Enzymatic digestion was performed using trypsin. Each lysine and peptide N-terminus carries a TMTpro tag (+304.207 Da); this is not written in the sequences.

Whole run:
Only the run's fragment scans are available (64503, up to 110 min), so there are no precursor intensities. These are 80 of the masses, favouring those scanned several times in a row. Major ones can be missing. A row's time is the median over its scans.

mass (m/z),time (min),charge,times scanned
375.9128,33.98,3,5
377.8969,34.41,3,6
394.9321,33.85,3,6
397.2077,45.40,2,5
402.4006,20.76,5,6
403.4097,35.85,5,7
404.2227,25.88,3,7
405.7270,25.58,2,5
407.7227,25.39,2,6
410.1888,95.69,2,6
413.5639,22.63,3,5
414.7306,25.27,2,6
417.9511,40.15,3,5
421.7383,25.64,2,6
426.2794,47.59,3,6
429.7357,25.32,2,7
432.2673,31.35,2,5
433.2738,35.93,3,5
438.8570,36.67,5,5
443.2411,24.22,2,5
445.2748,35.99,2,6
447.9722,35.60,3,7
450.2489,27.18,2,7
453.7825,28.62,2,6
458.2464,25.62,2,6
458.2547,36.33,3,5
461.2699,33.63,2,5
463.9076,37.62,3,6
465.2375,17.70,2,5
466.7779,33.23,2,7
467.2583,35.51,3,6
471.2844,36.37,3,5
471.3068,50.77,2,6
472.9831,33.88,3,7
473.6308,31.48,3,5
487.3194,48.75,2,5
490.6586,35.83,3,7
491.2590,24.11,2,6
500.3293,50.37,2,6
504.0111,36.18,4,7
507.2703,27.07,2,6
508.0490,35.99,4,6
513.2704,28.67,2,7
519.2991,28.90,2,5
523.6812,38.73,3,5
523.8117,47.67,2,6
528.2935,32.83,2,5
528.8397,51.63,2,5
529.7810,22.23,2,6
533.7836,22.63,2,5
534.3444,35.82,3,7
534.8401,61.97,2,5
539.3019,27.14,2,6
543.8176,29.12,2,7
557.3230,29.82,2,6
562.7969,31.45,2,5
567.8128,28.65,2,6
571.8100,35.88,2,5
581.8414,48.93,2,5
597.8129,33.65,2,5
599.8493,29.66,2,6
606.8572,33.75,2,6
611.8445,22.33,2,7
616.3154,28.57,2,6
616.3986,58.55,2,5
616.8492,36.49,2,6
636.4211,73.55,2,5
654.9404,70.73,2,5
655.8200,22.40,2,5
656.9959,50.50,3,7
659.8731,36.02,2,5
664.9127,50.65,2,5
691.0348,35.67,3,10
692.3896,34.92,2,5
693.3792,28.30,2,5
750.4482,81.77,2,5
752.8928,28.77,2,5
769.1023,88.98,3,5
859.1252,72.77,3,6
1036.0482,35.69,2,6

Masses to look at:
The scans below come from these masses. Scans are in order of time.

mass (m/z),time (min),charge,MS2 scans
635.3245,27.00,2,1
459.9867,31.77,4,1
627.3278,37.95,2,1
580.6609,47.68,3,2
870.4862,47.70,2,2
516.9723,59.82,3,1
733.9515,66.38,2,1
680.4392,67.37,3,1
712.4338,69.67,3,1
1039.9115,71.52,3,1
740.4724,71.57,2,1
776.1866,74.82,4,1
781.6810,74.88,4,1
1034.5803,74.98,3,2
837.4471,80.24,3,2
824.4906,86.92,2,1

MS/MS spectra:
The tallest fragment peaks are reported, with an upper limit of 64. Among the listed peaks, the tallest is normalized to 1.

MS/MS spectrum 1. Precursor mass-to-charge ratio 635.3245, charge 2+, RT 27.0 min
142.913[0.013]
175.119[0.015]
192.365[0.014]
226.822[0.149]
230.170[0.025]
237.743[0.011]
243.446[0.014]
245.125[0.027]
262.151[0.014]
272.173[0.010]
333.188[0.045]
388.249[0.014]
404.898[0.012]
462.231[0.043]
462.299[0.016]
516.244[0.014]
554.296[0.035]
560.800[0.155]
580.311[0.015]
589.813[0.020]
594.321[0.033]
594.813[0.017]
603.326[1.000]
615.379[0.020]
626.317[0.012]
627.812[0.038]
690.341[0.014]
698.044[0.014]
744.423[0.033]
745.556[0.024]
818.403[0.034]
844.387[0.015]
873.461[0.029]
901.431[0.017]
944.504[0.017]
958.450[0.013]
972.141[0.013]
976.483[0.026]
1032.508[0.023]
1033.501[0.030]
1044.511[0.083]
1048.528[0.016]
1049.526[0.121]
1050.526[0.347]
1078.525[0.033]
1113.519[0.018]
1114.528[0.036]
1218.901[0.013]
Matches:
1) M[+15.9949]QVEEASR: strong, 90%
Interpreted peaks:
142.913[0.013] [?]
175.119[0.015] [y1]
192.365[0.014] [?]
226.822[0.149] [?]
230.170[0.025] [?]
237.743[0.011] [?]
243.446[0.014] [?]
245.125[0.027] [y2-NH3]
262.151[0.014] [y2]
272.173[0.010] [?]
333.188[0.045] [y3]
388.249[0.014] [?]
404.898[0.012] [?]
462.231[0.043] [y4]
462.299[0.016] [?]
516.244[0.014] [?]
554.296[0.035] [?]
560.800[0.155] [?]
580.311[0.015] [b2]
589.813[0.020] [?]
594.321[0.033] [?]
594.813[0.017] [?]
603.326[1.000] [p-CH4SO(2+)]
615.379[0.020] [b3-CH4SO]
626.317[0.012] [p-H2O(2+)]
627.812[0.038] [?]
690.341[0.014] [y6]
698.044[0.014] [?]
744.423[0.033] [b4-CH4SO]
745.556[0.024] [?]
818.403[0.034] [y7]
844.387[0.015] [?]
873.461[0.029] [b5-CH4SO]
901.431[0.017] [?]
944.504[0.017] [b6-CH4SO]
958.450[0.013] [?]
972.141[0.013] [?]
976.483[0.026] [?]
1032.508[0.023] [?]
1033.501[0.030] [?]
1044.511[0.083] [?]
1048.528[0.016] [?]
1049.526[0.121] [?]
1050.526[0.347] [?]
1078.525[0.033] [?]
1113.519[0.018] [?]
1114.528[0.036] [?]
1218.901[0.013] [?]

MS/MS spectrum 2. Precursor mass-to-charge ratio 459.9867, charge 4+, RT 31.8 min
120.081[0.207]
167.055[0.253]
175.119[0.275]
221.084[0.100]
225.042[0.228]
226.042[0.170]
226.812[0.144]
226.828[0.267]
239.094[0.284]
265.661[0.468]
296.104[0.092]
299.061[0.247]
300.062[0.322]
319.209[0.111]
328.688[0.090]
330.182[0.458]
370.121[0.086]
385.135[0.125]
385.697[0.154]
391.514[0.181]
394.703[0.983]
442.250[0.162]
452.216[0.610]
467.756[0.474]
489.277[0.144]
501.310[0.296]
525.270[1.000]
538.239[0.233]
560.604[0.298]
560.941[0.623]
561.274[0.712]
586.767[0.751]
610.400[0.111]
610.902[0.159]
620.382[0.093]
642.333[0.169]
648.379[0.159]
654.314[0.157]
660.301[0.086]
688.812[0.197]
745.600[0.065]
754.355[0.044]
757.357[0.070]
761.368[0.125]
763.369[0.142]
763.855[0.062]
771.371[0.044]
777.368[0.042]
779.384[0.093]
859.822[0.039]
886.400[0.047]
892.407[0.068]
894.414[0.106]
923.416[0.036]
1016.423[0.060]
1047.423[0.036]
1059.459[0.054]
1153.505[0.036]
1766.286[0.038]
Matches:
1) RGFPGDDEEAQRR: very strong, 98%
Interpreted peaks:
120.081[0.207] [imm. F]
167.055[0.253] [?]
175.119[0.275] [y1]
221.084[0.100] [?]
225.042[0.228] [?]
226.042[0.170] [?]
226.812[0.144] [?]
226.828[0.267] [?]
239.094[0.284] [?]
265.661[0.468] [y4(2+)]
296.104[0.092] [?]
299.061[0.247] [?]
300.062[0.322] [?]
319.209[0.111] [?]
328.688[0.090] [?]
330.182[0.458] [y5(2+)]
370.121[0.086] [?]
385.135[0.125] [int PGDD]
385.697[0.154] [y6-H2O(2+)]
391.514[0.181] [y10(3+)]
394.703[0.983] [y6(2+)]
442.250[0.162] [y3-NH3]
452.216[0.610] [y7(2+)]
467.756[0.474] [b6(2+)]
489.277[0.144] [?]
501.310[0.296] [b2-NH3]
525.270[1.000] [b7(2+)]
538.239[0.233] [y9(2+)]
560.604[0.298] [?]
560.941[0.623] [?]
561.274[0.712] [?]
586.767[0.751] [y10(2+)]
610.400[0.111] [?]
610.902[0.159] [?]
620.382[0.093] [?]
642.333[0.169] [y5-NH3]
648.379[0.159] [b3-NH3]
654.314[0.157] [b9(2+)]
660.301[0.086] [y11(2+)]
688.812[0.197] [y12(2+)]
745.600[0.065] [?]
754.355[0.044] [?]
757.357[0.070] [?]
761.368[0.125] [?]
763.369[0.142] [?]
763.855[0.062] [?]
771.371[0.044] [y6-NH3]
777.368[0.042] [?]
779.384[0.093] [?]
859.822[0.039] [?]
886.400[0.047] [y7-NH3]
892.407[0.068] [?]
894.414[0.106] [?]
923.416[0.036] [?]
1016.423[0.060] [?]
1047.423[0.036] [?]
1059.459[0.054] [?]
1153.505[0.036] [?]
1766.286[0.038] [?]

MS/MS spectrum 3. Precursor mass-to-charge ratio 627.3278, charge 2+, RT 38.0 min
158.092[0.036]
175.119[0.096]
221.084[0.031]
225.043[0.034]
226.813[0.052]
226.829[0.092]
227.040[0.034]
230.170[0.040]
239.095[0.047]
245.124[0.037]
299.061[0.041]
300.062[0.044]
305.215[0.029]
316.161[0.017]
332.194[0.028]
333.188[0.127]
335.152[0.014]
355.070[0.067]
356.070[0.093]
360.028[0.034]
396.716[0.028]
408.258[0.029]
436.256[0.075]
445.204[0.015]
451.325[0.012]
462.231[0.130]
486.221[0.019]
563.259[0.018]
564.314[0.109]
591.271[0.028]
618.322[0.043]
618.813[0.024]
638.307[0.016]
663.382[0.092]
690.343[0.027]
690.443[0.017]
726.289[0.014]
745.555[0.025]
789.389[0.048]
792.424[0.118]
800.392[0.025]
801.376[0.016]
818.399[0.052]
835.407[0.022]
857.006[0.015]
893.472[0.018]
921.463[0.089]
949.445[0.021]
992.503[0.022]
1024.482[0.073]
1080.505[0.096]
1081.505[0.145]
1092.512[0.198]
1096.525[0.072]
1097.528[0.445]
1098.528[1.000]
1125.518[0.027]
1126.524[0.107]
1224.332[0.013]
Relative to scan 1, this peptide measures about 15.99 Da lighter. The peaks in common include scan 1's y1, y3, y4, y6 and y7. Shifted by that mass: scan 1's b2 to 564.31.
Matches:
1) MQVEEASR: very strong, 99%
Interpreted peaks:
158.092[0.036] [y1-NH3]
175.119[0.096] [y1]
221.084[0.031] [?]
225.043[0.034] [?]
226.813[0.052] [?]
226.829[0.092] [?]
227.040[0.034] [?]
230.170[0.040] [?]
239.095[0.047] [?]
245.124[0.037] [y2-NH3]
299.061[0.041] [?]
300.062[0.044] [?]
305.215[0.029] [intact tag]
316.161[0.017] [y3-NH3]
332.194[0.028] [?]
333.188[0.127] [y3]
335.152[0.014] [?]
355.070[0.067] [?]
356.070[0.093] [?]
360.028[0.034] [?]
396.716[0.028] [?]
408.258[0.029] [a1]
436.256[0.075] [b1]
445.204[0.015] [y4-NH3]
451.325[0.012] [?]
462.231[0.130] [y4]
486.221[0.019] [int QVEE]
563.259[0.018] [?]
564.314[0.109] [b2]
591.271[0.028] [y5]
618.322[0.043] [p-H2O(2+)]
618.813[0.024] [p-NH3(2+)]
638.307[0.016] [?]
663.382[0.092] [b3]
690.343[0.027] [y6]
690.443[0.017] [?]
726.289[0.014] [?]
745.555[0.025] [?]
789.389[0.048] [?]
792.424[0.118] [b4]
800.392[0.025] [y7-H2O]
801.376[0.016] [y7-NH3]
818.399[0.052] [y7]
835.407[0.022] [?]
857.006[0.015] [?]
893.472[0.018] [a5]
921.463[0.089] [b5]
949.445[0.021] [?]
992.503[0.022] [b6]
1024.482[0.073] [?]
1080.505[0.096] [?]
1081.505[0.145] [?]
1092.512[0.198] [?]
1096.525[0.072] [?]
1097.528[0.445] [?]
1098.528[1.000] [?]
1125.518[0.027] [?]
1126.524[0.107] [?]
1224.332[0.013] [?]

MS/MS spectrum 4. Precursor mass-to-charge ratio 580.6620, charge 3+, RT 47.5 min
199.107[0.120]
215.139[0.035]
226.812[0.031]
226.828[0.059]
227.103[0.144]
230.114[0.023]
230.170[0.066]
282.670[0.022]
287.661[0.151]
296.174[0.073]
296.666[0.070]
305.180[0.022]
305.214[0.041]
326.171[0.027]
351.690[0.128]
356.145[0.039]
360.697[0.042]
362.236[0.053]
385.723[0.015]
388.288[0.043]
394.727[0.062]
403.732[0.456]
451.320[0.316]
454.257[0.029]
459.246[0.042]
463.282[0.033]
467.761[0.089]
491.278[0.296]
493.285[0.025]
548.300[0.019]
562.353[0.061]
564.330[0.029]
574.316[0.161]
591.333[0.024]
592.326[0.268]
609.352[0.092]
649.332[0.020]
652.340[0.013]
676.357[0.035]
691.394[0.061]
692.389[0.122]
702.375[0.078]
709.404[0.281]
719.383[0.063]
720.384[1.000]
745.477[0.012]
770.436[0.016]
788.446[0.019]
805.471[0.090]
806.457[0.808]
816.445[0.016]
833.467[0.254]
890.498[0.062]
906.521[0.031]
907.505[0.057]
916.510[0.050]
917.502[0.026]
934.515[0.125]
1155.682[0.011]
Matches:
1) GETQLTPEEK: very strong, 99%
Interpreted peaks:
199.107[0.120] [int TP]
215.139[0.035] [int LT]
226.812[0.031] [?]
226.828[0.059] [?]
227.103[0.144] [int PE]
230.114[0.023] [int TQ]
230.170[0.066] [?]
282.670[0.022] [?]
287.661[0.151] [?]
296.174[0.073] [?]
296.666[0.070] [?]
305.180[0.022] [?]
305.214[0.041] [intact tag]
326.171[0.027] [?]
351.690[0.128] [?]
356.145[0.039] [int PEE]
360.697[0.042] [?]
362.236[0.053] [b1]
385.723[0.015] [?]
388.288[0.043] [?]
394.727[0.062] [y4-H2O(2+)]
403.732[0.456] [y4(2+)]
451.320[0.316] [y1]
454.257[0.029] [y5(2+)]
459.246[0.042] [?]
463.282[0.033] [a2]
467.761[0.089] [?]
491.278[0.296] [b2]
493.285[0.025] [?]
548.300[0.019] [?]
562.353[0.061] [y2-H2O]
564.330[0.029] [a3]
574.316[0.161] [b3-H2O]
591.333[0.024] [?]
592.326[0.268] [b3]
609.352[0.092] [?]
649.332[0.020] [?]
652.340[0.013] [?]
676.357[0.035] [?]
691.394[0.061] [y3-H2O]
692.389[0.122] [a4]
702.375[0.078] [b4-H2O]
709.404[0.281] [y3]
719.383[0.063] [?]
720.384[1.000] [b4]
745.477[0.012] [?]
770.436[0.016] [?]
788.446[0.019] [y4-H2O]
805.471[0.090] [a5]
806.457[0.808] [y4]
816.445[0.016] [b5-NH3]
833.467[0.254] [b5]
890.498[0.062] [?]
906.521[0.031] [a6]
907.505[0.057] [y5]
916.510[0.050] [b6-H2O]
917.502[0.026] [?]
934.515[0.125] [b6]
1155.682[0.011] [?]

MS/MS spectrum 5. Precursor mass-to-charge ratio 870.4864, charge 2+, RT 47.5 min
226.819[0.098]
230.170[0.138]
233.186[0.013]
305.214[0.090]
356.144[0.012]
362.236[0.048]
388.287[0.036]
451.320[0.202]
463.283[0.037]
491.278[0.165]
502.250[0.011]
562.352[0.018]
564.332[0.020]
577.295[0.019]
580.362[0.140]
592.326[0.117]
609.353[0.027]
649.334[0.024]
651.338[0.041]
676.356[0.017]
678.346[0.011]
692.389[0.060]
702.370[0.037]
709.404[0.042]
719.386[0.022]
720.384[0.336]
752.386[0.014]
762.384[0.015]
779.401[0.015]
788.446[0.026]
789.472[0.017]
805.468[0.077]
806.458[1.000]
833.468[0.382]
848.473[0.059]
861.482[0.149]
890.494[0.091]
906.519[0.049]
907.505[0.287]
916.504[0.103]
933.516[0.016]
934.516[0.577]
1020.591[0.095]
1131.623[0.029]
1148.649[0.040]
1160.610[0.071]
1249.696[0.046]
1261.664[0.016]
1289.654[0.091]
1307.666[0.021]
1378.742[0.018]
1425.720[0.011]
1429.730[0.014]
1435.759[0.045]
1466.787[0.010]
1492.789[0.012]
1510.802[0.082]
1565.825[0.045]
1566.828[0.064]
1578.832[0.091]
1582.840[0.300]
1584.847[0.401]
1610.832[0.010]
The same neutral mass as scan 4, at another charge and at about the same time. The peaks in common include scan 4's b3, b4, b5, b6, y1, y3, y4 and y5.
Matches:
1) GETQLTPEEK: very strong, 99%
Interpreted peaks:
226.819[0.098] [?]
230.170[0.138] [?]
233.186[0.013] [?]
305.214[0.090] [intact tag]
356.144[0.012] [int PEE]
362.236[0.048] [b1]
388.287[0.036] [?]
451.320[0.202] [y1]
463.283[0.037] [a2]
491.278[0.165] [b2]
502.250[0.011] [?]
562.352[0.018] [y2-H2O]
564.332[0.020] [a3]
577.295[0.019] [?]
580.362[0.140] [y2]
592.326[0.117] [b3]
609.353[0.027] [?]
649.334[0.024] [?]
651.338[0.041] [?]
676.356[0.017] [?]
678.346[0.011] [?]
692.389[0.060] [a4]
702.370[0.037] [b4-H2O]
709.404[0.042] [y3]
719.386[0.022] [?]
720.384[0.336] [b4]
752.386[0.014] [?]
762.384[0.015] [?]
779.401[0.015] [?]
788.446[0.026] [y4-H2O]
789.472[0.017] [?]
805.468[0.077] [a5]
806.458[1.000] [y4]
833.468[0.382] [b5]
848.473[0.059] [?]
861.482[0.149] [p-H2O(2+)]
890.494[0.091] [?]
906.519[0.049] [a6]
907.505[0.287] [y5]
916.504[0.103] [b6-H2O]
933.516[0.016] [?]
934.516[0.577] [b6]
1020.591[0.095] [y6]
1131.623[0.029] [y7-NH3]
1148.649[0.040] [y7]
1160.610[0.071] [b8]
1249.696[0.046] [y8]
1261.664[0.016] [a9]
1289.654[0.091] [b9]
1307.666[0.021] [?]
1378.742[0.018] [y9]
1425.720[0.011] [?]
1429.730[0.014] [?]
1435.759[0.045] [?]
1466.787[0.010] [?]
1492.789[0.012] [?]
1510.802[0.082] [?]
1565.825[0.045] [?]
1566.828[0.064] [?]
1578.832[0.091] [?]
1582.840[0.300] [?]
1584.847[0.401] [?]
1610.832[0.010] [?]

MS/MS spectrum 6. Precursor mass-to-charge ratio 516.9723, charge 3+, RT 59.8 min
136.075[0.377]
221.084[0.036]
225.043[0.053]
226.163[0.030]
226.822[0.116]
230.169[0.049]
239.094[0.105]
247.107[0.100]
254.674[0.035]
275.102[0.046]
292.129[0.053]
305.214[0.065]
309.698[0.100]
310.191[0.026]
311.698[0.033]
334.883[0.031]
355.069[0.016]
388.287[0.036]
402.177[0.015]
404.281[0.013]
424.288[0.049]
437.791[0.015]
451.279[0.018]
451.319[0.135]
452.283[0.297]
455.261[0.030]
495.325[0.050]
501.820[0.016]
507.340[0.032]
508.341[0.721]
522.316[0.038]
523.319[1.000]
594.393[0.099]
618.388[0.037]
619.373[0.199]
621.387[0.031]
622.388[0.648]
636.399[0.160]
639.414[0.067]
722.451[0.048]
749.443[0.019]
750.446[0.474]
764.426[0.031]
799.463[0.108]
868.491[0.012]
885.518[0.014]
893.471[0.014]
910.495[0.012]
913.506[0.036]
Matches:
1) FAVQYQGK: very strong, 99%
Interpreted peaks:
136.075[0.377] [imm. Y]
221.084[0.036] [?]
225.043[0.053] [?]
226.163[0.030] [y1(2+)]
226.822[0.116] [?]
230.169[0.049] [?]
239.094[0.105] [?]
247.107[0.100] [?]
254.674[0.035] [y2(2+)]
275.102[0.046] [?]
292.129[0.053] [int QY]
305.214[0.065] [intact tag]
309.698[0.100] [?]
310.191[0.026] [y3-NH3(2+)]
311.698[0.033] [?]
334.883[0.031] [?]
355.069[0.016] [?]
388.287[0.036] [?]
402.177[0.015] [?]
404.281[0.013] [?]
424.288[0.049] [a1]
437.791[0.015] [?]
451.279[0.018] [?]
451.319[0.135] [y1]
452.283[0.297] [b1]
455.261[0.030] [?]
495.325[0.050] [a2]
501.820[0.016] [?]
507.340[0.032] [?]
508.341[0.721] [y2]
522.316[0.038] [?]
523.319[1.000] [b2]
594.393[0.099] [a3]
618.388[0.037] [y3-H2O]
619.373[0.199] [y3-NH3]
621.387[0.031] [?]
622.388[0.648] [b3]
636.399[0.160] [y3]
639.414[0.067] [?]
722.451[0.048] [a4]
749.443[0.019] [?]
750.446[0.474] [b4]
764.426[0.031] [?]
799.463[0.108] [y4]
868.491[0.012] [?]
885.518[0.014] [a5]
893.471[0.014] [?]
910.495[0.012] [y5-NH3]
913.506[0.036] [b5]

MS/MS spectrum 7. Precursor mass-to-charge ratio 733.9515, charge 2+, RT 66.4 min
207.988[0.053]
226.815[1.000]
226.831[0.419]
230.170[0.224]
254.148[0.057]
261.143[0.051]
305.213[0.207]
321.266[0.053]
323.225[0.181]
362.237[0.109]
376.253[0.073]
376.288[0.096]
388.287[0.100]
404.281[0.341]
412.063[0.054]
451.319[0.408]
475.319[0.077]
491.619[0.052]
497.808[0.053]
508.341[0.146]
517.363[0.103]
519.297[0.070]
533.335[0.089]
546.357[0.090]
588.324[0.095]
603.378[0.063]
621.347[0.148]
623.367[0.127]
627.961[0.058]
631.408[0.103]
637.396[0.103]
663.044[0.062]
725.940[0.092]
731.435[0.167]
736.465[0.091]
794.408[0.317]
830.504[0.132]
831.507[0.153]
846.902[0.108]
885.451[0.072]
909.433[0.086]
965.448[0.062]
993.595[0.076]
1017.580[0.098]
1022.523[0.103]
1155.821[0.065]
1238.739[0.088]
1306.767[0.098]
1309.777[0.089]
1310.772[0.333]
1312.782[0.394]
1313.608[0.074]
Matches:
1) GLAGQVWK: very strong, 99%
Interpreted peaks:
207.988[0.053] [?]
226.815[1.000] [?]
226.831[0.419] [?]
230.170[0.224] [?]
254.148[0.057] [?]
261.143[0.051] [?]
305.213[0.207] [intact tag]
321.266[0.053] [?]
323.225[0.181] [?]
362.237[0.109] [b1]
376.253[0.073] [?]
376.288[0.096] [?]
388.287[0.100] [?]
404.281[0.341] [?]
412.063[0.054] [?]
451.319[0.408] [y1]
475.319[0.077] [b2]
491.619[0.052] [?]
497.808[0.053] [?]
508.341[0.146] [?]
517.363[0.103] [?]
519.297[0.070] [?]
533.335[0.089] [?]
546.357[0.090] [b3]
588.324[0.095] [?]
603.378[0.063] [b4]
621.347[0.148] [?]
623.367[0.127] [?]
627.961[0.058] [?]
631.408[0.103] [?]
637.396[0.103] [y2]
663.044[0.062] [?]
725.940[0.092] [?]
731.435[0.167] [b5]
736.465[0.091] [y3]
794.408[0.317] [?]
830.504[0.132] [b6]
831.507[0.153] [?]
846.902[0.108] [?]
885.451[0.072] [?]
909.433[0.086] [?]
965.448[0.062] [?]
993.595[0.076] [?]
1017.580[0.098] [?]
1022.523[0.103] [?]
1155.821[0.065] [?]
1238.739[0.088] [?]
1306.767[0.098] [?]
1309.777[0.089] [?]
1310.772[0.333] [?]
1312.782[0.394] [?]
1313.608[0.074] [?]

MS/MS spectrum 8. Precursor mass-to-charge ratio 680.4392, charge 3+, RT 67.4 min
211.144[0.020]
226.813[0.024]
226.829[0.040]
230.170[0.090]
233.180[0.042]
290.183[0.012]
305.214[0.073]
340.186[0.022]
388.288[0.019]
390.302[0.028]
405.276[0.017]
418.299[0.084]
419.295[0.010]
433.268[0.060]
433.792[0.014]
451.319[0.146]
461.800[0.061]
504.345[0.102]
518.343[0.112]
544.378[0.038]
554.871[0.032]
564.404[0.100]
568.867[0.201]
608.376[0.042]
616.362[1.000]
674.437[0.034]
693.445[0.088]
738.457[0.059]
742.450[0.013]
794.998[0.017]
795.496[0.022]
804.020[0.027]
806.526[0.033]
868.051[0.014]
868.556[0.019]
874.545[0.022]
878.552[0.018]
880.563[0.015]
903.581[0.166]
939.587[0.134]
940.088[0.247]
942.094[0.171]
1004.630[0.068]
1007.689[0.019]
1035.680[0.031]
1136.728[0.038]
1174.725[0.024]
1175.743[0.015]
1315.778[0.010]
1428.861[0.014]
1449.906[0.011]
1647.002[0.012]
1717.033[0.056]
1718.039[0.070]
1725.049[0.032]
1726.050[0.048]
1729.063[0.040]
Matches:
1) QKGITPLELK: very strong, 99%
Interpreted peaks:
211.144[0.020] [?]
226.813[0.024] [?]
226.829[0.040] [?]
230.170[0.090] [?]
233.180[0.042] [?]
290.183[0.012] [?]
305.214[0.073] [intact tag]
340.186[0.022] [int PLE]
388.288[0.019] [?]
390.302[0.028] [?]
405.276[0.017] [a1]
418.299[0.084] [?]
419.295[0.010] [?]
433.268[0.060] [b1]
433.792[0.014] [?]
451.319[0.146] [y1]
461.800[0.061] [b3(2+)]
504.345[0.102] [?]
518.343[0.112] [b4(2+)]
544.378[0.038] [?]
554.871[0.032] [?]
564.404[0.100] [y2]
568.867[0.201] [b5(2+)]
608.376[0.042] [?]
616.362[1.000] [?]
674.437[0.034] [p-H2O(3+)]
693.445[0.088] [y3]
738.457[0.059] [b8(2+)]
742.450[0.013] [?]
794.998[0.017] [b9(2+)]
795.496[0.022] [b9(2+) M+1]
804.020[0.027] [y9(2+)]
806.526[0.033] [y4]
868.051[0.014] [?]
868.556[0.019] [?]
874.545[0.022] [?]
878.552[0.018] [?]
880.563[0.015] [?]
903.581[0.166] [y5]
939.587[0.134] [?]
940.088[0.247] [?]
942.094[0.171] [?]
1004.630[0.068] [y6]
1007.689[0.019] [a4]
1035.680[0.031] [b4]
1136.728[0.038] [b5]
1174.725[0.024] [y8]
1175.743[0.015] [?]
1315.778[0.010] [?]
1428.861[0.014] [?]
1449.906[0.011] [?]
1647.002[0.012] [?]
1717.033[0.056] [?]
1718.039[0.070] [?]
1725.049[0.032] [?]
1726.050[0.048] [?]
1729.063[0.040] [?]

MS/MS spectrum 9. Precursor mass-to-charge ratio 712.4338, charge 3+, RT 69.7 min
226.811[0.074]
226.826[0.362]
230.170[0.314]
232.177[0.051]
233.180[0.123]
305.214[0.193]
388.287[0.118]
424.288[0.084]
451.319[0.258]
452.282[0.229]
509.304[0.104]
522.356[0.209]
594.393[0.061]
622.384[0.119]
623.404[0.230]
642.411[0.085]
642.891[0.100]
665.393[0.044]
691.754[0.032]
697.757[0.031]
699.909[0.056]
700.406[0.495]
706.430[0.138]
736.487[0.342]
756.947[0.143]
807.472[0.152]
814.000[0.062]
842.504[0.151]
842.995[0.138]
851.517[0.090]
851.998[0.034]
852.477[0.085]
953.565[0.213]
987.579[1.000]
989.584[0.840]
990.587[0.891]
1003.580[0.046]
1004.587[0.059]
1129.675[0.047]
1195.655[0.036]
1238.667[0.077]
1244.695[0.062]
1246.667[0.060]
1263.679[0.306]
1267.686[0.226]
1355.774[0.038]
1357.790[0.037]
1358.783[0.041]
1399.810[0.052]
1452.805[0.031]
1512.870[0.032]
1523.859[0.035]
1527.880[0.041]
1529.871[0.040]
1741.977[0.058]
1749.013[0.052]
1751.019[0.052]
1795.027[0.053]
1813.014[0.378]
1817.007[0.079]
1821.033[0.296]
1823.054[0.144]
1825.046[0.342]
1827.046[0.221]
Matches:
1) FGLTEKDLTAK: very strong, 99%
Interpreted peaks:
226.811[0.074] [?]
226.826[0.362] [?]
230.170[0.314] [?]
232.177[0.051] [?]
233.180[0.123] [?]
305.214[0.193] [intact tag]
388.287[0.118] [?]
424.288[0.084] [a1]
451.319[0.258] [y1]
452.282[0.229] [b1]
509.304[0.104] [b2]
522.356[0.209] [y2]
594.393[0.061] [a3]
622.384[0.119] [b3]
623.404[0.230] [y3]
642.411[0.085] [y6(2+)]
642.891[0.100] [b6(2+)]
665.393[0.044] [?]
691.754[0.032] [?]
697.757[0.031] [?]
699.909[0.056] [?]
700.406[0.495] [b7(2+)]
706.430[0.138] [p-H2O(3+)]
736.487[0.342] [y4]
756.947[0.143] [b8(2+)]
807.472[0.152] [b9(2+)]
814.000[0.062] [y9(2+)]
842.504[0.151] [y10(2+)]
842.995[0.138] [b10(2+)]
851.517[0.090] [y5]
851.998[0.034] [?]
852.477[0.085] [b5]
953.565[0.213] [?]
987.579[1.000] [?]
989.584[0.840] [?]
990.587[0.891] [?]
1003.580[0.046] [?]
1004.587[0.059] [?]
1129.675[0.047] [?]
1195.655[0.036] [?]
1238.667[0.077] [?]
1244.695[0.062] [?]
1246.667[0.060] [?]
1263.679[0.306] [?]
1267.686[0.226] [?]
1355.774[0.038] [?]
1357.790[0.037] [?]
1358.783[0.041] [?]
1399.810[0.052] [b7]
1452.805[0.031] [?]
1512.870[0.032] [?]
1523.859[0.035] [?]
1527.880[0.041] [?]
1529.871[0.040] [?]
1741.977[0.058] [?]
1749.013[0.052] [?]
1751.019[0.052] [?]
1795.027[0.053] [?]
1813.014[0.378] [?]
1817.007[0.079] [?]
1821.033[0.296] [?]
1823.054[0.144] [?]
1825.046[0.342] [?]
1827.046[0.221] [?]

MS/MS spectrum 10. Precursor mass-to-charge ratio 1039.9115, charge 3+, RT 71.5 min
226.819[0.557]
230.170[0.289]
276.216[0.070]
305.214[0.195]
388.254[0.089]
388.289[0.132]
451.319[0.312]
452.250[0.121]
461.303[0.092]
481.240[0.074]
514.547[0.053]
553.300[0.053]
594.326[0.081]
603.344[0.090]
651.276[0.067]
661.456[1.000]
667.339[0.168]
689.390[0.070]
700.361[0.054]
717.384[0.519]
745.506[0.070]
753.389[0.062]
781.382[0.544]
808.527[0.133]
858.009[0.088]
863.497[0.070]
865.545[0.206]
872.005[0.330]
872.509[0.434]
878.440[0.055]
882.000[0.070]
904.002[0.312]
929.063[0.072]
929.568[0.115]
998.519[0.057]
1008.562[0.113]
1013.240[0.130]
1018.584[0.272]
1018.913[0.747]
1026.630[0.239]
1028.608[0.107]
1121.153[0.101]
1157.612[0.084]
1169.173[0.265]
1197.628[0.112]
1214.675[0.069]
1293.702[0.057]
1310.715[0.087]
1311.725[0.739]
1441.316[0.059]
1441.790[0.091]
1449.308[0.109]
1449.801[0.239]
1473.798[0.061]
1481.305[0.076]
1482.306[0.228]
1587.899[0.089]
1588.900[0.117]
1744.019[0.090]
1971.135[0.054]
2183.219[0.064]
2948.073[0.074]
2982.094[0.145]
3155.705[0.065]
Matches:
1) M[+15.9949]TNNPPSAQIKPGEYGFPLK: very strong, 99%
Interpreted peaks:
226.819[0.557] [?]
230.170[0.289] [?]
276.216[0.070] [?]
305.214[0.195] [intact tag]
388.254[0.089] [?]
388.289[0.132] [?]
451.319[0.312] [y1]
452.250[0.121] [b1]
461.303[0.092] [?]
481.240[0.074] [int PPSAQ]
514.547[0.053] [?]
553.300[0.053] [b2]
594.326[0.081] [int PPSAQI]
603.344[0.090] [b3-CH4SO]
651.276[0.067] [int PGEYGF]
661.456[1.000] [y3]
667.339[0.168] [b3]
689.390[0.070] [?]
700.361[0.054] [?]
717.384[0.519] [b4-CH4SO]
745.506[0.070] [?]
753.389[0.062] [a4]
781.382[0.544] [b4]
808.527[0.133] [y4]
858.009[0.088] [?]
863.497[0.070] [?]
865.545[0.206] [y5]
872.005[0.330] [?]
872.509[0.434] [y10(2+)]
878.440[0.055] [b5]
882.000[0.070] [?]
904.002[0.312] [b11(2+)]
929.063[0.072] [y11(2+)]
929.568[0.115] [int PSAQIK]
998.519[0.057] [b7-CH4SO]
1008.562[0.113] [?]
1013.240[0.130] [?]
1018.584[0.272] [p-CH4SO(3+)]
1018.913[0.747] [p-CH4SO(3+) M+1]
1026.630[0.239] [?]
1028.608[0.107] [y6]
1121.153[0.101] [?]
1157.612[0.084] [?]
1169.173[0.265] [y16(2+)]
1197.628[0.112] [?]
1214.675[0.069] [y8]
1293.702[0.057] [y9-H2O]
1310.715[0.087] [?]
1311.725[0.739] [y9]
1441.316[0.059] [?]
1441.790[0.091] [?]
1449.308[0.109] [?]
1449.801[0.239] [?]
1473.798[0.061] [?]
1481.305[0.076] [?]
1482.306[0.228] [?]
1587.899[0.089] [?]
1588.900[0.117] [?]
1744.019[0.090] [y10]
1971.135[0.054] [?]
2183.219[0.064] [?]
2948.073[0.074] [?]
2982.094[0.145] [?]
3155.705[0.065] [?]

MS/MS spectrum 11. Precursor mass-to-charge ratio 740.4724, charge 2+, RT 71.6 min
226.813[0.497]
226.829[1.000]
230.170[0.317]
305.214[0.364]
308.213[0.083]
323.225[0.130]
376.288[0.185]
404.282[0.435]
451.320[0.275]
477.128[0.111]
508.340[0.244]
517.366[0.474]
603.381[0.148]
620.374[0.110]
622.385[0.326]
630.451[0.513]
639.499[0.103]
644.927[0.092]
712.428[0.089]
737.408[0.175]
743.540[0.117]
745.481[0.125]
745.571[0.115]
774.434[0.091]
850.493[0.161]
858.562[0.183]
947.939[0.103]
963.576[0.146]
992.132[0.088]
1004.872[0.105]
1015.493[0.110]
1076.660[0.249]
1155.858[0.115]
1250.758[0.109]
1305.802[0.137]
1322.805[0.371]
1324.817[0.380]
Matches:
1) VLLIDNGK: very strong, 99%
Interpreted peaks:
226.813[0.497] [?]
226.829[1.000] [?]
230.170[0.317] [?]
305.214[0.364] [intact tag]
308.213[0.083] [?]
323.225[0.130] [?]
376.288[0.185] [a1]
404.282[0.435] [b1]
451.320[0.275] [y1]
477.128[0.111] [?]
508.340[0.244] [y2]
517.366[0.474] [b2]
603.381[0.148] [?]
620.374[0.110] [?]
622.385[0.326] [y3]
630.451[0.513] [b3]
639.499[0.103] [?]
644.927[0.092] [?]
712.428[0.089] [?]
737.408[0.175] [y4]
743.540[0.117] [b4]
745.481[0.125] [?]
745.571[0.115] [?]
774.434[0.091] [?]
850.493[0.161] [y5]
858.562[0.183] [b5]
947.939[0.103] [?]
963.576[0.146] [y6]
992.132[0.088] [?]
1004.872[0.105] [?]
1015.493[0.110] [?]
1076.660[0.249] [y7]
1155.858[0.115] [?]
1250.758[0.109] [?]
1305.802[0.137] [?]
1322.805[0.371] [?]
1324.817[0.380] [?]

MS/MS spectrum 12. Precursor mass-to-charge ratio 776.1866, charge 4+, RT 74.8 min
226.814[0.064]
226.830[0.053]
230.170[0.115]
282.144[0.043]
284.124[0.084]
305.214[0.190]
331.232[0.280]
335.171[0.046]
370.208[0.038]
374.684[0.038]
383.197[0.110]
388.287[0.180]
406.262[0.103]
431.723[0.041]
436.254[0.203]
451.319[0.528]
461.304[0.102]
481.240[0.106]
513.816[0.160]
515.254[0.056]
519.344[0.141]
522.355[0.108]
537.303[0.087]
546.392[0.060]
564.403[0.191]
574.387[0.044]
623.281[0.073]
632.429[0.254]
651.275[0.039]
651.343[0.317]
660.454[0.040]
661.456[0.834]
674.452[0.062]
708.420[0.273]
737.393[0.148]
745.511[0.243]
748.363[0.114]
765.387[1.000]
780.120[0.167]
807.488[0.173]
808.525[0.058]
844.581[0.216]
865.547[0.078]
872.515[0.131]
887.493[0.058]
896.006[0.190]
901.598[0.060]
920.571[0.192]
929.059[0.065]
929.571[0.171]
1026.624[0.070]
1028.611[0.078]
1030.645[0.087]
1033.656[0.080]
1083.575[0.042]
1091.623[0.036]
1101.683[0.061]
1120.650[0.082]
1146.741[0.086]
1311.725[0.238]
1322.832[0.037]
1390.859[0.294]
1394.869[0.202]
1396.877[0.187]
Relative to scan 10, the neutral mass is about 16.00 Da lighter. The peaks in common include that scan's y1, y3, y4, y5, y6, y9, y10(2+) and y11(2+). Shifted by that mass, divided by the ion's charge: that scan's b1 to 436.25, b2 to 537.30, b3 to 651.34, b4 to 765.39, b11(2+) to 896.01.
Matches:
1) MTNNPPSAQIKPGEYGFPLK: very strong, 99%
Interpreted peaks:
226.814[0.064] [?]
226.830[0.053] [?]
230.170[0.115] [?]
282.144[0.043] [int PPS]
284.124[0.084] [int PGE]
305.214[0.190] [intact tag]
331.232[0.280] [y3(2+)]
335.171[0.046] [?]
370.208[0.038] [?]
374.684[0.038] [?]
383.197[0.110] [?]
388.287[0.180] [?]
406.262[0.103] [?]
431.723[0.041] [?]
436.254[0.203] [b1]
451.319[0.528] [y1]
461.304[0.102] [?]
481.240[0.106] [int PPSAQ]
513.816[0.160] [?]
515.254[0.056] [?]
519.344[0.141] [?]
522.355[0.108] [?]
537.303[0.087] [b2]
546.392[0.060] [y2-H2O]
564.403[0.191] [y2]
574.387[0.044] [?]
623.281[0.073] [?]
632.429[0.254] [?]
651.275[0.039] [int PGEYGF]
651.343[0.317] [b3]
660.454[0.040] [?]
661.456[0.834] [y3]
674.452[0.062] [int QIK]
708.420[0.273] [?]
737.393[0.148] [a4]
745.511[0.243] [?]
748.363[0.114] [b4-NH3]
765.387[1.000] [b4]
780.120[0.167] [?]
807.488[0.173] [?]
808.525[0.058] [y4]
844.581[0.216] [?]
865.547[0.078] [y5]
872.515[0.131] [y10(2+)]
887.493[0.058] [b11-NH3(2+)]
896.006[0.190] [b11(2+)]
901.598[0.060] [?]
920.571[0.192] [?]
929.059[0.065] [y11(2+)]
929.571[0.171] [int PSAQIK]
1026.624[0.070] [?]
1028.611[0.078] [y6]
1030.645[0.087] [?]
1033.656[0.080] [?]
1083.575[0.042] [?]
1091.623[0.036] [?]
1101.683[0.061] [?]
1120.650[0.082] [y15(2+)]
1146.741[0.086] [?]
1311.725[0.238] [y9]
1322.832[0.037] [?]
1390.859[0.294] [?]
1394.869[0.202] [?]
1396.877[0.187] [?]
Probable second peptide in the scan: TLILVGEAK/2 at m/z 776.50, with b2 519.34, y2 522.36, b3 632.43, y4 708.42, b4 745.51, y5 807.49, b5 844.58, b6 901.60, y6 920.57, b7 1030.65, y7 1033.66, b8 1101.68, y8 1146.74

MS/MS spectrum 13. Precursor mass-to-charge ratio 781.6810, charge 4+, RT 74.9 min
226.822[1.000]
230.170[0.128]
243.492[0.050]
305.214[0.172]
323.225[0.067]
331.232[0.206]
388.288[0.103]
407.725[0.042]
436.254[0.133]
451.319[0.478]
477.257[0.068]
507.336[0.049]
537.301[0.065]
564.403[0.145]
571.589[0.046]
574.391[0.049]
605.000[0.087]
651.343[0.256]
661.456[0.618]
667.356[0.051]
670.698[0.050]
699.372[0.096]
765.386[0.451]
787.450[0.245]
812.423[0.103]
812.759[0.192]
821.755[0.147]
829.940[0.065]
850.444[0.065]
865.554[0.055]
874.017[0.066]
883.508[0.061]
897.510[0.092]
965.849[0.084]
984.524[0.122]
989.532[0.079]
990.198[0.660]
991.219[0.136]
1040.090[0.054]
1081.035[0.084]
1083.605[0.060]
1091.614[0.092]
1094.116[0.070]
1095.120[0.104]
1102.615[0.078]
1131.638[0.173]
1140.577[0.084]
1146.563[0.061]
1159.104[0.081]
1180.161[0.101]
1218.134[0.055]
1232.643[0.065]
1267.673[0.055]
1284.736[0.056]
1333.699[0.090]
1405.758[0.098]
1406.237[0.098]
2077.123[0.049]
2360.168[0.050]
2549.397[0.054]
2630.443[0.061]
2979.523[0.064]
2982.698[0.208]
Compared with scan 12, this peptide measures about 21.98 Da heavier. Recurring here: scan 12's b1, b2, b3, b4, y1, y2, y3 and y3(2+). Moved by the same mass, divided by the ion's charge: scan 12's y9 to 1333.70, y10(2+) to 883.51, y15(2+) to 1131.64.
Matches:
1) MTNNPPSAQIKPGEYGFPLK plus a sodium ion in place of a proton (+21.982 Da), site not determined: strong, 90%
Interpreted peaks:
226.822[1.000] [?]
230.170[0.128] [?]
243.492[0.050] [?]
305.214[0.172] [intact tag]
323.225[0.067] [?]
331.232[0.206] [y3(2+)]
388.288[0.103] [?]
407.725[0.042] [?]
436.254[0.133] [b1]
451.319[0.478] [y1]
477.257[0.068] [?]
507.336[0.049] [?]
537.301[0.065] [b2]
564.403[0.145] [y2]
571.589[0.046] [?]
574.391[0.049] [?]
605.000[0.087] [?]
651.343[0.256] [b3]
661.456[0.618] [y3]
667.356[0.051] [y9(2+)]
670.698[0.050] [?]
699.372[0.096] [?]
765.386[0.451] [b4]
787.450[0.245] [?]
812.423[0.103] [?]
812.759[0.192] [?]
821.755[0.147] [?]
829.940[0.065] [?]
850.444[0.065] [?]
865.554[0.055] [?]
874.017[0.066] [?]
883.508[0.061] [y10(2+)]
897.510[0.092] [?]
965.849[0.084] [?]
984.524[0.122] [?]
989.532[0.079] [?]
990.198[0.660] [?]
991.219[0.136] [?]
1040.090[0.054] [?]
1081.035[0.084] [?]
1083.605[0.060] [?]
1091.614[0.092] [?]
1094.116[0.070] [?]
1095.120[0.104] [?]
1102.615[0.078] [?]
1131.638[0.173] [y15(2+)]
1140.577[0.084] [?]
1146.563[0.061] [?]
1159.104[0.081] [?]
1180.161[0.101] [y16(2+)]
1218.134[0.055] [?]
1232.643[0.065] [?]
1267.673[0.055] [?]
1284.736[0.056] [?]
1333.699[0.090] [y9]
1405.758[0.098] [?]
1406.237[0.098] [?]
2077.123[0.049] [?]
2360.168[0.050] [?]
2549.397[0.054] [?]
2630.443[0.061] [?]
2979.523[0.064] [?]
2982.698[0.208] [?]

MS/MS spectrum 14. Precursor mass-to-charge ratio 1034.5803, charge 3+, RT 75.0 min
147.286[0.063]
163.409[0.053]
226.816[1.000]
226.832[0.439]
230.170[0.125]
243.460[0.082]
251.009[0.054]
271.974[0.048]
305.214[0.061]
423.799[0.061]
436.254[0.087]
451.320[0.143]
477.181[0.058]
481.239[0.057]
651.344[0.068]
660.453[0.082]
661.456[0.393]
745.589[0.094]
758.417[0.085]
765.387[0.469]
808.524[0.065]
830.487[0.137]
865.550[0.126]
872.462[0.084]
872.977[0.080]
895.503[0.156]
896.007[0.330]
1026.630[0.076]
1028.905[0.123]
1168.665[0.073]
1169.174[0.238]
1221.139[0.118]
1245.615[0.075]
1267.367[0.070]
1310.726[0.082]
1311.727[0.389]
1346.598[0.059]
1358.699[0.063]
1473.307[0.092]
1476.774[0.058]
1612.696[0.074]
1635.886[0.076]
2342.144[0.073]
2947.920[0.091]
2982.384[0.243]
Same neutral mass as scan 12, in a different charge state and at about the same time. Recurring here: that scan's b3, b4, b11(2+), y1, y3, y4, y5 and y9.
Matches:
1) MTNNPPSAQIKPGEYGFPLK: very strong, 99%
Interpreted peaks:
147.286[0.063] [?]
163.409[0.053] [?]
226.816[1.000] [?]
226.832[0.439] [?]
230.170[0.125] [?]
243.460[0.082] [?]
251.009[0.054] [?]
271.974[0.048] [?]
305.214[0.061] [intact tag]
423.799[0.061] [?]
436.254[0.087] [b1]
451.320[0.143] [y1]
477.181[0.058] [?]
481.239[0.057] [int PPSAQ]
651.344[0.068] [b3]
660.453[0.082] [?]
661.456[0.393] [y3]
745.589[0.094] [?]
758.417[0.085] [?]
765.387[0.469] [b4]
808.524[0.065] [y4]
830.487[0.137] [?]
865.550[0.126] [y5]
872.462[0.084] [?]
872.977[0.080] [?]
895.503[0.156] [?]
896.007[0.330] [b11(2+)]
1026.630[0.076] [?]
1028.905[0.123] [p-NH3(3+)]
1168.665[0.073] [?]
1169.174[0.238] [y16(2+)]
1221.139[0.118] [b17(2+)]
1245.615[0.075] [b9]
1267.367[0.070] [?]
1310.726[0.082] [?]
1311.727[0.389] [y9]
1346.598[0.059] [?]
1358.699[0.063] [b10]
1473.307[0.092] [?]
1476.774[0.058] [?]
1612.696[0.074] [?]
1635.886[0.076] [?]
2342.144[0.073] [?]
2947.920[0.091] [?]
2982.384[0.243] [?]

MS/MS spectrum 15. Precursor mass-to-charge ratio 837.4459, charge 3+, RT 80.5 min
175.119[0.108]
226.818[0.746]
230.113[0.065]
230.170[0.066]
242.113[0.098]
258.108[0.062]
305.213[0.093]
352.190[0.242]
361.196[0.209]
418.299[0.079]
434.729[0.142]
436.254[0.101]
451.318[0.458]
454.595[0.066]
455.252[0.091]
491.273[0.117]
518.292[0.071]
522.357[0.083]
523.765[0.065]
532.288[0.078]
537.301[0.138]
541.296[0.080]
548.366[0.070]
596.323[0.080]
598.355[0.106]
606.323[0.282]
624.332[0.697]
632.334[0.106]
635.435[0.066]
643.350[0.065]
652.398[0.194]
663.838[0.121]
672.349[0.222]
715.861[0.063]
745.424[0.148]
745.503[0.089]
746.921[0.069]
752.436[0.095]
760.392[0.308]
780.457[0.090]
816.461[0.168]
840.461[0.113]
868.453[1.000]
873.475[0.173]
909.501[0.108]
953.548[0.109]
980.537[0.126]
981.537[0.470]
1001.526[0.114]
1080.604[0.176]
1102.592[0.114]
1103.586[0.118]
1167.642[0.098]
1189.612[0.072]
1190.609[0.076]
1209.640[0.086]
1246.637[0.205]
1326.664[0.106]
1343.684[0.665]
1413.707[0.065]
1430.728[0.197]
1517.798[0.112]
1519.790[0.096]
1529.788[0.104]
Matches:
1) MTSPFLVSPGSTQIQNTIER: very strong, 99%
Interpreted peaks:
175.119[0.108] [y1]
226.818[0.746] [?]
230.113[0.065] [int TQ]
230.170[0.066] [?]
242.113[0.098] [int SPG]
258.108[0.062] [?]
305.213[0.093] [intact tag]
352.190[0.242] [?]
361.196[0.209] [?]
418.299[0.079] [?]
434.729[0.142] [?]
436.254[0.101] [b1]
451.318[0.458] [?]
454.595[0.066] [?]
455.252[0.091] [?]
491.273[0.117] [?]
518.292[0.071] [y4]
522.357[0.083] [?]
523.765[0.065] [?]
532.288[0.078] [?]
537.301[0.138] [b2]
541.296[0.080] [?]
548.366[0.070] [?]
596.323[0.080] [?]
598.355[0.106] [?]
606.323[0.282] [b3-H2O]
624.332[0.697] [b3]
632.334[0.106] [y5]
635.435[0.066] [?]
643.350[0.065] [?]
652.398[0.194] [?]
663.838[0.121] [y12-NH3(2+)]
672.349[0.222] [y12(2+)]
715.861[0.063] [y13(2+)]
745.424[0.148] [?]
745.503[0.089] [?]
746.921[0.069] [?]
752.436[0.095] [?]
760.392[0.308] [y6]
780.457[0.090] [?]
816.461[0.168] [?]
840.461[0.113] [a5]
868.453[1.000] [b5]
873.475[0.173] [y7]
909.501[0.108] [?]
953.548[0.109] [a6]
980.537[0.126] [?]
981.537[0.470] [b6]
1001.526[0.114] [y8]
1080.604[0.176] [b7]
1102.592[0.114] [?]
1103.586[0.118] [?]
1167.642[0.098] [b8]
1189.612[0.072] [y10]
1190.609[0.076] [y10 M+1]
1209.640[0.086] [?]
1246.637[0.205] [y11]
1326.664[0.106] [y12-NH3]
1343.684[0.665] [y12]
1413.707[0.065] [?]
1430.728[0.197] [y13]
1517.798[0.112] [?]
1519.790[0.096] [?]
1529.788[0.104] [y14]

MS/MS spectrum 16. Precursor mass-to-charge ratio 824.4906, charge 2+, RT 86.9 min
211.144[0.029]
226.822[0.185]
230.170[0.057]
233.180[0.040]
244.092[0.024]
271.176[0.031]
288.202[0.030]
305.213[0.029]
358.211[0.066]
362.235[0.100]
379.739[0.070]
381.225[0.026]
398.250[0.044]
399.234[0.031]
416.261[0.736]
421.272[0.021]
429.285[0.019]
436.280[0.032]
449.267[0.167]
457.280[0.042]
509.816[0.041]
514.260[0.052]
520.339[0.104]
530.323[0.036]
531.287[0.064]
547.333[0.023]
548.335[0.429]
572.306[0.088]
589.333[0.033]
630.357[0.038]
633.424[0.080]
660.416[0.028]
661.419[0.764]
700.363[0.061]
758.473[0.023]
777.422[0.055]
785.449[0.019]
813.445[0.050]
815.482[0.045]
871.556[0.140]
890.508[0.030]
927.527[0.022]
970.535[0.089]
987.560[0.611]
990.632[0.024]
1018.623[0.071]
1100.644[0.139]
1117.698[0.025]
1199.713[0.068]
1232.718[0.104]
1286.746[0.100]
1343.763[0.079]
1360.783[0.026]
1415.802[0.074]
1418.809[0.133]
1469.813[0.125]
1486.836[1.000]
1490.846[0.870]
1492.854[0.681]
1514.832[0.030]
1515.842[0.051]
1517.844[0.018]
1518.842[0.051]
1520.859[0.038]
Matches:
1) GSVIPLFVDQIR: very strong, 99%
Interpreted peaks:
211.144[0.029] [int IP]
226.822[0.185] [?]
230.170[0.057] [?]
233.180[0.040] [?]
244.092[0.024] [int DQ]
271.176[0.031] [y2-NH3]
288.202[0.030] [y2]
305.213[0.029] [intact tag]
358.211[0.066] [int PLF]
362.235[0.100] [b1]
379.739[0.070] [?]
381.225[0.026] [?]
398.250[0.044] [y3-H2O]
399.234[0.031] [y3-NH3]
416.261[0.736] [y3]
421.272[0.021] [a2]
429.285[0.019] [?]
436.280[0.032] [?]
449.267[0.167] [b2]
457.280[0.042] [int PLFV]
509.816[0.041] [?]
514.260[0.052] [y4-NH3]
520.339[0.104] [a3]
530.323[0.036] [b3-H2O]
531.287[0.064] [y4]
547.333[0.023] [?]
548.335[0.429] [b3]
572.306[0.088] [int PLFVD]
589.333[0.033] [?]
630.357[0.038] [y5]
633.424[0.080] [a4]
660.416[0.028] [?]
661.419[0.764] [b4]
700.363[0.061] [int PLFVDQ]
758.473[0.023] [b5]
777.422[0.055] [y6]
785.449[0.019] [?]
813.445[0.050] [?]
815.482[0.045] [p-H2O(2+)]
871.556[0.140] [b6]
890.508[0.030] [y7]
927.527[0.022] [?]
970.535[0.089] [y8-NH3]
987.560[0.611] [y8]
990.632[0.024] [a7]
1018.623[0.071] [b7]
1100.644[0.139] [y9]
1117.698[0.025] [b8]
1199.713[0.068] [y10]
1232.718[0.104] [b9]
1286.746[0.100] [y11]
1343.763[0.079] [?]
1360.783[0.026] [b10]
1415.802[0.074] [?]
1418.809[0.133] [?]
1469.813[0.125] [?]
1486.836[1.000] [?]
1490.846[0.870] [?]
1492.854[0.681] [?]
1514.832[0.030] [?]
1515.842[0.051] [?]
1517.844[0.018] [?]
1518.842[0.051] [?]
1520.859[0.038] [?]

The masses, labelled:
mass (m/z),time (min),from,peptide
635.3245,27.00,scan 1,M[+15.9949]QVEEASR
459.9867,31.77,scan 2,RGFPGDDEEAQRR
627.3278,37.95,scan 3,MQVEEASR
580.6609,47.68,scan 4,GETQLTPEEK
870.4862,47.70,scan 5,GETQLTPEEK
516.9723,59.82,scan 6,FAVQYQGK
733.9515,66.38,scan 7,GLAGQVWK
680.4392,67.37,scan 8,QKGITPLELK
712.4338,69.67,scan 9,FGLTEKDLTAK
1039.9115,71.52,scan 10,M[+15.9949]TNNPPSAQIKPGEYGFPLK
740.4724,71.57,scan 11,VLLIDNGK
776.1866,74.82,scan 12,MTNNPPSAQIKPGEYGFPLK
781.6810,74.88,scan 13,MTNNPPSAQIKPGEYGFPLK with a sodium ion in place of a proton (+21.982 Da); the site is not settled
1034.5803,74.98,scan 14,MTNNPPSAQIKPGEYGFPLK
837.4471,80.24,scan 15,MTSPFLVSPGSTQIQNTIER
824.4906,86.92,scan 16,GSVIPLFVDQIR